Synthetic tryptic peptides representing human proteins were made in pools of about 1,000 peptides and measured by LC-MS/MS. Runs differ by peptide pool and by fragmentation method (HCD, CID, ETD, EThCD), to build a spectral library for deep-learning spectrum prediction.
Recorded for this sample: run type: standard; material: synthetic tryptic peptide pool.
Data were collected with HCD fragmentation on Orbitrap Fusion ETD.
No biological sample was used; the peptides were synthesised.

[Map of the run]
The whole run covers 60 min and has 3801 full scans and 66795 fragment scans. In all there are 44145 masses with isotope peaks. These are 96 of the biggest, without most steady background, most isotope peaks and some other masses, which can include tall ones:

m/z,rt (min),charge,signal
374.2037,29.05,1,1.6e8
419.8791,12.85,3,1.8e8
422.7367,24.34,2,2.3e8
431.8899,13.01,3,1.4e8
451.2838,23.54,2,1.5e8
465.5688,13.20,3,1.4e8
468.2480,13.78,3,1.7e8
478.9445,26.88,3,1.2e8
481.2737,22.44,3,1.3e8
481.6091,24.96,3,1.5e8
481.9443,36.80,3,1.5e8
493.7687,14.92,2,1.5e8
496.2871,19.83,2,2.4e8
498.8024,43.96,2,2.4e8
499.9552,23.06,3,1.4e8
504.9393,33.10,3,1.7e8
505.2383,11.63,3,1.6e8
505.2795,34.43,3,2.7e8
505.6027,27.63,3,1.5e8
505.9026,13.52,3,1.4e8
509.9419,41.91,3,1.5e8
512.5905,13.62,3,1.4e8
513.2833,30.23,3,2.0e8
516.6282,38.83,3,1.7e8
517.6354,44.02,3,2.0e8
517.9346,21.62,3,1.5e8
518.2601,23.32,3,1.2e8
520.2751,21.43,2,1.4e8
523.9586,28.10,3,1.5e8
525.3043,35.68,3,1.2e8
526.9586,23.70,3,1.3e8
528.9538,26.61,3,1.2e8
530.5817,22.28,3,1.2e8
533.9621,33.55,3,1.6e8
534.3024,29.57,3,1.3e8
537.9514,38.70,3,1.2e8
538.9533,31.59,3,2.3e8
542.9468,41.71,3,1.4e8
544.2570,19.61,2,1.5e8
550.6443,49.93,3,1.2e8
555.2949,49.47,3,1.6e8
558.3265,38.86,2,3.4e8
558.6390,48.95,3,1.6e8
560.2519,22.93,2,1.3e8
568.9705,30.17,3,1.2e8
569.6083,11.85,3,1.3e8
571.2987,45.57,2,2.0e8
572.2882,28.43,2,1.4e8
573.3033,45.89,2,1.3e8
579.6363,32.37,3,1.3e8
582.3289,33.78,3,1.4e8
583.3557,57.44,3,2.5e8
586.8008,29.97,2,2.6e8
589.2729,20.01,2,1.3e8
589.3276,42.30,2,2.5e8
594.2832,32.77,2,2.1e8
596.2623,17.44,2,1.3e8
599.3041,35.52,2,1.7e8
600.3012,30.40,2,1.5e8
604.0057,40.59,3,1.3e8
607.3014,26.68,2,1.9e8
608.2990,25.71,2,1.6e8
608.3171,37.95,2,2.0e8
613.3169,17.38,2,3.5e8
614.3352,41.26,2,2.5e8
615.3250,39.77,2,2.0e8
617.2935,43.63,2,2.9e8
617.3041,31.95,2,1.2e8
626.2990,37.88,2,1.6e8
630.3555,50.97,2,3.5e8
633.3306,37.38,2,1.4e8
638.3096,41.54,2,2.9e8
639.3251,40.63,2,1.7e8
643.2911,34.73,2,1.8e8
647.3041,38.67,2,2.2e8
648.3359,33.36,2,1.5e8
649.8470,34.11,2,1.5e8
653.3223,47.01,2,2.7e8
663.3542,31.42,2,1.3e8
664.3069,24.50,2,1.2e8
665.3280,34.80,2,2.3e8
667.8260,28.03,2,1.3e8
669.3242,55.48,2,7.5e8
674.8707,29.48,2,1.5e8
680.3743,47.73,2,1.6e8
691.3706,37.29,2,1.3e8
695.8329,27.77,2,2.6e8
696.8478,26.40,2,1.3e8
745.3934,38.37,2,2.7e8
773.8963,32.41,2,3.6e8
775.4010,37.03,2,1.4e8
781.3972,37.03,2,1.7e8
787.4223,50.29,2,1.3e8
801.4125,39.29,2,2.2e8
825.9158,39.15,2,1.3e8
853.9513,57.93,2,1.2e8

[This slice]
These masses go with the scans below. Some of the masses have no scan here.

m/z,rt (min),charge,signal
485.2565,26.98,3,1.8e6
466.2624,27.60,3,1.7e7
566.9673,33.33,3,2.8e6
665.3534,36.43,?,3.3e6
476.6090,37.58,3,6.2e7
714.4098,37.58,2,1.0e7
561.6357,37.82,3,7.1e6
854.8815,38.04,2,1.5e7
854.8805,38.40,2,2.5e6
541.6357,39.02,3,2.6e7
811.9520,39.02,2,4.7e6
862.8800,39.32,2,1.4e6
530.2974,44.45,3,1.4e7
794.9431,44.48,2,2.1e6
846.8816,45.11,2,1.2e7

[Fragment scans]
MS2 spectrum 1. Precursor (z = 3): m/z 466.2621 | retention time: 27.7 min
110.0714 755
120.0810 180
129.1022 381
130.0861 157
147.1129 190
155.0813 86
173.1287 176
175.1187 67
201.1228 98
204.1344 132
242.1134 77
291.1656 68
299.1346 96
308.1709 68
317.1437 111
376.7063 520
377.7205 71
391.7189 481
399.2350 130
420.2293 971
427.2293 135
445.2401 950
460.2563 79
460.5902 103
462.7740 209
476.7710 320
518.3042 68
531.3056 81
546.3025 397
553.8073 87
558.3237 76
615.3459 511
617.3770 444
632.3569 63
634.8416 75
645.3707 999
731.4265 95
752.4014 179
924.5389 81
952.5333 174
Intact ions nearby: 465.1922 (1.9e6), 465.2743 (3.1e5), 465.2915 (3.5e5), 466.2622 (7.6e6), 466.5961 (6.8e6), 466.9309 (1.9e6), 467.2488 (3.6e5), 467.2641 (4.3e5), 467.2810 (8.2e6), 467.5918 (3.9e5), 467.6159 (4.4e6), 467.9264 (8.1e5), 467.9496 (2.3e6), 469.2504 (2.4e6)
Interpreted peaks:
- 110.0714: H immonium
- 120.0810: F immonium
- 129.1022: y1-18
- 130.0861: y1-17
- 147.1129: y1
- 155.0813: int. PG
- 204.1344: y2
- 242.1134: int. PGS
- 291.1656: y3
- 299.1346: int. PGSG
- 308.1709: int. HGL
- 376.7063: y8^2
- 391.7189: b6^2
- 399.2350: b3
- 420.2293: b7^2
- 427.2293: y5-18
- 445.2401: y5
- 460.2563: p-18^3
- 460.5902: p-17^3
- 476.7710: b8^2
- 518.3042: a4
- 546.3025: b4
- 553.8073: b10^2
- 558.3237: y6
- 615.3459: y7
- 617.3770: a5
- 645.3707: b5
- 752.4014: y8
- 924.5389: a8
- 952.5333: b8
Peptide: RELFVHGLPGSGK [very high, 99%]

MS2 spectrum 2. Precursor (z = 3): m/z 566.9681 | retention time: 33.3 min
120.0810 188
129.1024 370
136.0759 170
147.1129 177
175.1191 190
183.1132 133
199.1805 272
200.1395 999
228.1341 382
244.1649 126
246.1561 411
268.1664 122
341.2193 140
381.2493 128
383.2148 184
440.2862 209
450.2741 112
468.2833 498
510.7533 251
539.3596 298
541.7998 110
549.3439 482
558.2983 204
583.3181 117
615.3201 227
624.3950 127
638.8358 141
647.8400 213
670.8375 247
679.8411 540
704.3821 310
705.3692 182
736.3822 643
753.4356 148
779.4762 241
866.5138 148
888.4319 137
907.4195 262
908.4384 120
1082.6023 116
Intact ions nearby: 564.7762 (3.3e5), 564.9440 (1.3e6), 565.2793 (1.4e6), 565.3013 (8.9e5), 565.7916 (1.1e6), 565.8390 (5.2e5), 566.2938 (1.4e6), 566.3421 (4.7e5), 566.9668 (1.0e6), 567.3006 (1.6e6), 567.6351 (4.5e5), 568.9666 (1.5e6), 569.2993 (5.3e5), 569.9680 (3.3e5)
Interpreted peaks:
- 175.1191: y1
- 200.1395: a2
- 228.1341: b2
- 246.1561: y2
- 341.2193: b3
- 383.2148: y3
- 541.7998: y9^2
- 583.3181: y10-64^2
- 615.3201: y10^2
- 624.3950: y5
- 647.8400: y11-64^2
- 670.8375: y11-18^2
- 679.8411: y11^2
- 704.3821: y12-64^2
- 736.3822: y12^2
- 753.4356: y6
- 866.5138: y7
- 1082.6023: y9
Peptide: NLIEM[Oxidation]SELEIKHAR [very high, 99%]

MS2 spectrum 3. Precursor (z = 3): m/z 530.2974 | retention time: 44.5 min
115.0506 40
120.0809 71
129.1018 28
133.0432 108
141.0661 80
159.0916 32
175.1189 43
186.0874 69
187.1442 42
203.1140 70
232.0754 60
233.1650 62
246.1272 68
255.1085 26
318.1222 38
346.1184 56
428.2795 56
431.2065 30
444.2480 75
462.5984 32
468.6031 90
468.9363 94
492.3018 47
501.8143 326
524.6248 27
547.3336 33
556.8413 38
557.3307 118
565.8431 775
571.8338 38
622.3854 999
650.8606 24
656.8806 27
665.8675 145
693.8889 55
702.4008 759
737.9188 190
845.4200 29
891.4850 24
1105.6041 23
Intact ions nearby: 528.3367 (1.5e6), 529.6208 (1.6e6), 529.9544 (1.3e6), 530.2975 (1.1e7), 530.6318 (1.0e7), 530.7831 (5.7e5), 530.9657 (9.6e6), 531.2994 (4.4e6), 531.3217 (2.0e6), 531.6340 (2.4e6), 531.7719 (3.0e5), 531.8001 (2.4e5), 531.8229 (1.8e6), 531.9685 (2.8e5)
Interpreted peaks:
- 115.0506: b2
- 120.0809: F immonium
- 133.0432: C(cam) immonium
- 175.1189: y1
- 186.0874: b3
- 232.0754: int. AC[Carbamidomethyl]
- 318.1222: a4
- 346.1184: b4
- 428.2795: y7^2
- 468.6031: y11^3
- 468.9363: y11^3 isotope
- 501.8143: y8^2
- 524.6248: p-17^3
- 557.3307: y9-17^2
- 565.8431: y9^2
- 622.3854: y10^2
- 693.8889: y11-17^2
- 702.4008: y11^2
- 737.9188: y12^2
Peptide: GGAC[Carbamidomethyl]LQFQLLGRLR [very high, 99%]

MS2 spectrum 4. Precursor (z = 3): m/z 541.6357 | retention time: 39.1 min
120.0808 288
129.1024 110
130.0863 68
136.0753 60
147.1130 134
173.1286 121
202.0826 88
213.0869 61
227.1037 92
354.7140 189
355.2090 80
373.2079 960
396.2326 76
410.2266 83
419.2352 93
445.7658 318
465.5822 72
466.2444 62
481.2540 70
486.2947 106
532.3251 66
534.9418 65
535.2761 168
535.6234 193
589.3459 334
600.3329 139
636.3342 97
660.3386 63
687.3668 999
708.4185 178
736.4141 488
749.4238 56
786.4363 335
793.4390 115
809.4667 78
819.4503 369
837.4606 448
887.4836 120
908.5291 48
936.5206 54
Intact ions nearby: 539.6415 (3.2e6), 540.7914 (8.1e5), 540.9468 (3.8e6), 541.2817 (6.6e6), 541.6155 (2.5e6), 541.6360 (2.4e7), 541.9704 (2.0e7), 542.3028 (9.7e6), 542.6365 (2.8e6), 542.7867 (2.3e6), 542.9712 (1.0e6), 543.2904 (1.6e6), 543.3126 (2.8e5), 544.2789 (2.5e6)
Interpreted peaks:
- 120.0808: b2-17^2
- 129.1024: y1-18
- 130.0863: y1-17
- 136.0753: Y immonium
- 147.1130: y1
- 202.0826: int. SN
- 227.1037: int. PE
- 373.2079: y3
- 410.2266: b7-18^2
- 419.2352: b7^2
- 486.2947: y4
- 532.3251: b4
- 589.3459: b5
- 600.3329: y5
- 687.3668: y6
- 708.4185: a6
- 736.4141: b6
- 786.4363: y7
- 809.4667: a7
- 819.4503: b7-18
- 837.4606: b7
- 887.4836: y8
Peptide: VRLYGFTVSNIPEK [very high, 99%]

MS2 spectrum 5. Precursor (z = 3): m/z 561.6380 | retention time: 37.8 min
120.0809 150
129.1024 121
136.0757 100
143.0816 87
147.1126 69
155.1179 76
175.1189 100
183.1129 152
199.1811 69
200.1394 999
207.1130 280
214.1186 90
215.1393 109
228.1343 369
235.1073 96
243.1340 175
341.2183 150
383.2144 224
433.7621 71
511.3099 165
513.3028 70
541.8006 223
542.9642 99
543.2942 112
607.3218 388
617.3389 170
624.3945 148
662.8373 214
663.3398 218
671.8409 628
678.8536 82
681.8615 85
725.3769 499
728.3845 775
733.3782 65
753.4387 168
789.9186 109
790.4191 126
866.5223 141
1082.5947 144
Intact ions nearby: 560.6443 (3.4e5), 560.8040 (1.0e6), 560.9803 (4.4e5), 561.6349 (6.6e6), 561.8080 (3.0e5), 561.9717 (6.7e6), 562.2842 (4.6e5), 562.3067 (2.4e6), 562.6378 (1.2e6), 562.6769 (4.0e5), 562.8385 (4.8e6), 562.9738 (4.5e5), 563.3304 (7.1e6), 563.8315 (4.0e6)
Relative to scan 2, the neutral mass is about 15.99 Da lighter. Recurring here: scan 2's b3, y1, y3, y5, y6, y7, y9 and y9^2. Moved by the same mass, divided by the ion's charge: scan 2's y10^2 to 607.3218, y11^2 to 671.8409, y12^2 to 728.3845.
Interpreted peaks:
- 175.1189: y1
- 200.1394: a2
- 215.1393: int. IE-28
- 228.1343: b2
- 243.1340: int. IE
- 341.2183: b3
- 383.2144: y3
- 433.7621: y7^2
- 511.3099: y4
- 541.8006: y9^2
- 607.3218: y10^2
- 624.3945: y5
- 662.8373: y11-18^2
- 663.3398: y11-18^2 isotope
- 671.8409: y11^2
- 728.3845: y12^2
- 753.4387: y6
- 866.5223: y7
- 1082.5947: y9
Peptide: NLIEMSELEIKHAR [very high, 99%]

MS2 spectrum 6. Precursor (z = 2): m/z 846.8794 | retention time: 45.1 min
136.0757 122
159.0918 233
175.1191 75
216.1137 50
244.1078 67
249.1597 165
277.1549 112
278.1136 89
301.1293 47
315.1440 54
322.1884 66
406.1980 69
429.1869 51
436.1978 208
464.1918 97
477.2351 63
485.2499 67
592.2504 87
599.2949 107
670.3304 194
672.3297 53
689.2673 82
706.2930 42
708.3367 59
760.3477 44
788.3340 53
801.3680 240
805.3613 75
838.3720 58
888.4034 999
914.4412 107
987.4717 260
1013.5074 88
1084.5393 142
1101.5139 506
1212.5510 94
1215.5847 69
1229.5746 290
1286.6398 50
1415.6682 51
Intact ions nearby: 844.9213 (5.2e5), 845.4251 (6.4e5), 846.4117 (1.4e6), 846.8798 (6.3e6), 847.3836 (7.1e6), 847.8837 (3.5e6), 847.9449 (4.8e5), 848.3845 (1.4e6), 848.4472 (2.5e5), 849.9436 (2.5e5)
Interpreted peaks:
- 136.0757: Y immonium
- 159.0918: W immonium
- 175.1191: y1
- 216.1137: int. GW-28
- 244.1078: int. GW
- 278.1136: b3
- 301.1293: int. GGW
- 315.1440: int. WQ
- 322.1884: y2
- 429.1869: int. WQN
- 436.1978: y7-17^2
- 464.1918: b4
- 485.2499: y3
- 592.2504: b5
- 599.2949: y4
- 670.3304: y5
- 689.2673: b6-17
- 706.2930: b6
- 708.3367: y11^2
- 788.3340: b7-17
- 801.3680: y6
- 805.3613: b7
- 838.3720: p-17^2
- 888.4034: y7
- 987.4717: y8
- 1101.5139: y9
- 1212.5510: y10-17
- 1229.5746: y10
- 1415.6682: y11
Peptide: YGGWQNVSMANYFR [high, 90%]

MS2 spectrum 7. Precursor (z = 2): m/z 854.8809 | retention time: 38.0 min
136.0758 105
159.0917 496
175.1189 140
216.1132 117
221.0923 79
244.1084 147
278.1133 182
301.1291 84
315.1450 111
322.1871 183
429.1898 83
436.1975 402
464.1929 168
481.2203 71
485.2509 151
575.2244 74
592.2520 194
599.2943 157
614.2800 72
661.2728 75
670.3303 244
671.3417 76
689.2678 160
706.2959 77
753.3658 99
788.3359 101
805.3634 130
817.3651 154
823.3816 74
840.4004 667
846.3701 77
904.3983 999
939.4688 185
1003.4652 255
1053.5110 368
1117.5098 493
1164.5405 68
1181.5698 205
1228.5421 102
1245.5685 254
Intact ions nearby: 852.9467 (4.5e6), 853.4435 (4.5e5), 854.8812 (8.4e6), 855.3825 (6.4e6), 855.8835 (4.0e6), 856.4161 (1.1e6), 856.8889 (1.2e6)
Relative to scan 6, this peptide measures about 16.00 Da heavier. Recurring here: scan 6's b5, b6, b7, y1, y2, y3, y4 and y5. Shifted by that mass: scan 6's y6 to 817.3651, y7 to 904.3983, y8 to 1003.4652, y9 to 1117.5098, y10 to 1245.5685.
Interpreted peaks:
- 136.0758: Y immonium
- 159.0917: W immonium
- 175.1189: y1
- 216.1132: int. GW-28
- 221.0923: b2
- 244.1084: int. GW
- 278.1133: b3
- 301.1291: int. GGW
- 315.1450: int. WQ
- 322.1871: y2
- 429.1898: int. WQN
- 436.1975: a4
- 464.1929: b4
- 485.2509: y3
- 575.2244: b5-17
- 592.2520: b5
- 599.2943: y4
- 614.2800: y10-18^2
- 670.3303: y5
- 671.3417: y5 isotope
- 689.2678: b6-17
- 706.2959: b6
- 753.3658: y6-64
- 788.3359: b7-17
- 805.3634: b7
- 817.3651: y6
- 840.4004: y7-64
- 846.3701: p-17^2
- 904.3983: y7
- 939.4688: y8-64
- 1003.4652: y8
- 1053.5110: y9-64
- 1117.5098: y9
- 1181.5698: y10-64
- 1228.5421: y10-17
- 1245.5685: y10
Peptide: YGGWQNVSM[Oxidation]ANYFR [very high, 99%]

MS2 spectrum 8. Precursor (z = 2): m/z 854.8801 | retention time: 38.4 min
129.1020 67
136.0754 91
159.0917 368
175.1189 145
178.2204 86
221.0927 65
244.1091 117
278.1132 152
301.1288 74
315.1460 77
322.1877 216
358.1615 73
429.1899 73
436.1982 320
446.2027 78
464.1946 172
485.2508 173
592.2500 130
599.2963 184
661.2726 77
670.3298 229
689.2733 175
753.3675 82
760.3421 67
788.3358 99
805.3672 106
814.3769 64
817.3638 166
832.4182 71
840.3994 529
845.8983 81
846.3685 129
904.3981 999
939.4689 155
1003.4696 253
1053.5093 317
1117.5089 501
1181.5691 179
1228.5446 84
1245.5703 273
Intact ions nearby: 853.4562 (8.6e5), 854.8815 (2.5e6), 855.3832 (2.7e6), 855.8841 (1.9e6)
The same precursor as scan 7 and at about the same time. Shared peaks include scan 7's y3, y4, y5, y6, y7, y8, y9 and y10.
Interpreted peaks:
- 136.0754: Y immonium
- 159.0917: W immonium
- 175.1189: y1
- 221.0927: b2
- 244.1091: int. GW
- 278.1132: b3
- 301.1288: int. GGW
- 315.1460: int. WQ
- 322.1877: y2
- 429.1899: int. WQN
- 436.1982: a4
- 464.1946: b4
- 485.2508: y3
- 592.2500: b5
- 599.2963: y4
- 670.3298: y5
- 689.2733: b6-17
- 753.3675: y6-64
- 788.3358: b7-17
- 805.3672: b7
- 817.3638: y6
- 840.3994: y7-64
- 846.3685: p-17^2
- 904.3981: y7
- 939.4689: y8-64
- 1003.4696: y8
- 1053.5093: y9-64
- 1117.5089: y9
- 1181.5691: y10-64
- 1228.5446: y10-17
- 1245.5703: y10
Peptide: YGGWQNVSM[Oxidation]ANYFR [very high, 99%]

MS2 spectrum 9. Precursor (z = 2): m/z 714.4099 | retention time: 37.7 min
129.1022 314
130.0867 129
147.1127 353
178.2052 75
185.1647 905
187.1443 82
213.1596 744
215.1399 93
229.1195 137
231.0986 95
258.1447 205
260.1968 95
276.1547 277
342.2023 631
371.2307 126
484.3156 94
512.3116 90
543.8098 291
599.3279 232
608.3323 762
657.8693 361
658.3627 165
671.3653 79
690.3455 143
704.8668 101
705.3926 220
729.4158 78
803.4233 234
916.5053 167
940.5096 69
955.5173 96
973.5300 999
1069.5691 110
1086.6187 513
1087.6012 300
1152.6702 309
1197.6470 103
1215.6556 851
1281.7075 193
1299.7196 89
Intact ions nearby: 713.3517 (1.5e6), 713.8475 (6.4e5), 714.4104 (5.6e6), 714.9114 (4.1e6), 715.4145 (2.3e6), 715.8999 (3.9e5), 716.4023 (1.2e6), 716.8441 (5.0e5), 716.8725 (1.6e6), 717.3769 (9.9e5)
Interpreted peaks:
- 129.1022: y1-18
- 130.0867: y1-17
- 147.1127: y1
- 185.1647: a2
- 213.1596: b2
- 229.1195: int. VE
- 258.1447: y2-18
- 276.1547: y2
- 342.2023: b3
- 484.3156: a5
- 512.3116: b5
- 543.8098: y9^2
- 599.3279: y10-18^2
- 608.3323: y10^2
- 657.8693: y11^2
- 658.3627: y11^2 isotope
- 690.3455: y5
- 705.3926: p-18^2
- 803.4233: y6
- 916.5053: y7
- 955.5173: y8-18
- 973.5300: y8
- 1086.6187: y9
- 1152.6702: b10
- 1197.6470: y10-18
- 1215.6556: y10
- 1281.7075: b11
Peptide: LVELGLLREEEK [very high, 99%]

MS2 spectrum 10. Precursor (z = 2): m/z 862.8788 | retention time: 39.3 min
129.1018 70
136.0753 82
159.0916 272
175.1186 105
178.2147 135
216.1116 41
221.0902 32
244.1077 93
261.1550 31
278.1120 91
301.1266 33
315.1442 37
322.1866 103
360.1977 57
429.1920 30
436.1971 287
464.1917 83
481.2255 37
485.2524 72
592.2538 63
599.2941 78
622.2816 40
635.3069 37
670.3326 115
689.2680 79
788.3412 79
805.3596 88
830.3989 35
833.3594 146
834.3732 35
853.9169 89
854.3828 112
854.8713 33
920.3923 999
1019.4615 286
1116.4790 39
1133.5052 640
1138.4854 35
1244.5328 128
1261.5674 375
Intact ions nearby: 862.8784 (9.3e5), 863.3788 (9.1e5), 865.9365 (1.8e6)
Compared with scan 6, the neutral mass is about 32.00 Da heavier. Shared peaks include that scan's b4, b5, b7, y1, y2, y3, y4 and y5. Moved by the same mass: that scan's y6 to 833.3594, y7 to 920.3923, y8 to 1019.4615, y9 to 1133.5052, y10 to 1261.5674.
Interpreted peaks:
- 136.0753: Y immonium
- 159.0916: W immonium
- 175.1186: y1
- 216.1116: int. GW-28
- 221.0902: b2
- 244.1077: int. GW
- 278.1120: b3
- 301.1266: int. GGW
- 315.1442: int. WQ
- 322.1866: y2
- 429.1920: int. WQN
- 436.1971: a4
- 464.1917: b4
- 485.2524: y3
- 592.2538: b5
- 599.2941: y4
- 622.2816: y10-18^2
- 670.3326: y5
- 689.2680: b6-17
- 788.3412: b7-17
- 805.3596: b7
- 833.3594: y6
- 834.3732: y6 isotope
- 920.3923: y7
- 1019.4615: y8
- 1116.4790: y9-17
- 1133.5052: y9
- 1244.5328: y10-17
- 1261.5674: y10
Peptide: YGGWQNVSM[Dioxidation]ANYFR [high, 90%]

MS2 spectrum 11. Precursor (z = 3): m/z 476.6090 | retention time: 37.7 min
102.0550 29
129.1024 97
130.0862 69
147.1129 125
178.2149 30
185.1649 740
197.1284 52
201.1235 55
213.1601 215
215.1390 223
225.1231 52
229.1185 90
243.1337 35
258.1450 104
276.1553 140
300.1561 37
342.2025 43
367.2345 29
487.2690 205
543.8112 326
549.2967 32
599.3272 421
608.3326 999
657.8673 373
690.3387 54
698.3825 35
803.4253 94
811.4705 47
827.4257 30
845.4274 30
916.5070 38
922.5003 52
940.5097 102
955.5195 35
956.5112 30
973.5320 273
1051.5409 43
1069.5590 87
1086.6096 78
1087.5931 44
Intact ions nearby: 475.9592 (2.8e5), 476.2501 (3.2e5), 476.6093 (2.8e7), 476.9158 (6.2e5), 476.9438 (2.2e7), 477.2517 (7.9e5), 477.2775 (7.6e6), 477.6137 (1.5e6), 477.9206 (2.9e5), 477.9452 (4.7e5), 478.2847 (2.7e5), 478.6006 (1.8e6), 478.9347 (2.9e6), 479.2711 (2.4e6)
The same neutral mass as scan 9, in a different charge state and at about the same time. Recurring here: scan 9's y5, y6, y7, y8, y9, y9^2, y10^2 and y11^2.
Interpreted peaks:
- 102.0550: E immonium
- 129.1024: y1-18
- 130.0862: y1-17
- 147.1129: y1
- 185.1649: a2
- 201.1235: int. VE-28
- 213.1601: b2
- 215.1390: int. EL-28
- 225.1231: int. EL-18
- 229.1185: int. VE
- 243.1337: int. EL
- 258.1450: y2-18
- 276.1553: y2
- 300.1561: int. ELG
- 342.2025: b3
- 487.2690: y8^2
- 543.8112: y9^2
- 599.3272: y10-18^2
- 608.3326: y10^2
- 657.8673: y11^2
- 690.3387: y5
- 803.4253: y6
- 916.5070: y7
- 955.5195: y8-18
- 956.5112: y8-17
- 973.5320: y8
- 1086.6096: y9
Peptide: LVELGLLREEEK [very high, 99%]

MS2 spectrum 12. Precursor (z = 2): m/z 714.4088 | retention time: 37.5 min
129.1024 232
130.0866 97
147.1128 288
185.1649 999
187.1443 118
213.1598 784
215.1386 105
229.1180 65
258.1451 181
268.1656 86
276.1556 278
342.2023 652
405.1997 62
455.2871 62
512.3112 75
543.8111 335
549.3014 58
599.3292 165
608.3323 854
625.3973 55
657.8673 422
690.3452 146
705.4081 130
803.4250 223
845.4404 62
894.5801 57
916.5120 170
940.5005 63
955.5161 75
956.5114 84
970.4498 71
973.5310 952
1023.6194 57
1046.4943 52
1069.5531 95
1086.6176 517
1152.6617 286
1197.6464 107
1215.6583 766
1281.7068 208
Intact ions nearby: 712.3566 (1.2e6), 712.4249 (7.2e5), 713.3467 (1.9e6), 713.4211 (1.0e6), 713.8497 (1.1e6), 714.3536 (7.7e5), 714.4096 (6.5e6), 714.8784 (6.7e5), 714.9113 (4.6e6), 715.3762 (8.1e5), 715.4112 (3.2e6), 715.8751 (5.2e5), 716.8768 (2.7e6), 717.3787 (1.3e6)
The same neutral mass as scan 11, in a different charge state and at about the same time. The peaks in common include that scan's y5, y6, y7, y8, y9, y9^2, y10^2 and y11^2.
Interpreted peaks:
- 129.1024: y1-18
- 130.0866: y1-17
- 147.1128: y1
- 185.1649: a2
- 213.1598: b2
- 229.1180: int. VE
- 258.1451: y2-18
- 276.1556: y2
- 342.2023: b3
- 405.1997: y3
- 455.2871: b4
- 512.3112: b5
- 543.8111: y9^2
- 599.3292: y10-18^2
- 608.3323: y10^2
- 625.3973: b6
- 657.8673: y11^2
- 690.3452: y5
- 705.4081: p-18^2
- 803.4250: y6
- 894.5801: b8
- 916.5120: y7
- 955.5161: y8-18
- 956.5114: y8-17
- 973.5310: y8
- 1023.6194: b9
- 1086.6176: y9
- 1152.6617: b10
- 1197.6464: y10-18
- 1215.6583: y10
- 1281.7068: b11
Peptide: LVELGLLREEEK [very high, 99%]

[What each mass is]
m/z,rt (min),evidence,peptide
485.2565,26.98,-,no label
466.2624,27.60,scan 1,RELFVHGLPGSGK
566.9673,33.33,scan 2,NLIEM[Oxidation]SELEIKHAR
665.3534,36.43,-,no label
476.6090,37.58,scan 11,LVELGLLREEEK
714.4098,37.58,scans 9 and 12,LVELGLLREEEK
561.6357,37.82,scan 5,NLIEMSELEIKHAR
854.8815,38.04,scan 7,YGGWQNVSM[Oxidation]ANYFR
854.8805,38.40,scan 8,YGGWQNVSM[Oxidation]ANYFR
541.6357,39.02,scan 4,VRLYGFTVSNIPEK
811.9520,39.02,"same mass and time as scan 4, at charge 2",VRLYGFTVSNIPEK
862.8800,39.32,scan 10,YGGWQNVSM[Dioxidation]ANYFR
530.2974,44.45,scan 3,GGAC[Carbamidomethyl]LQFQLLGRLR
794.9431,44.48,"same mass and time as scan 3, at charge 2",GGAC[Carbamidomethyl]LQFQLLGRLR
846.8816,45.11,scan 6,YGGWQNVSMANYFR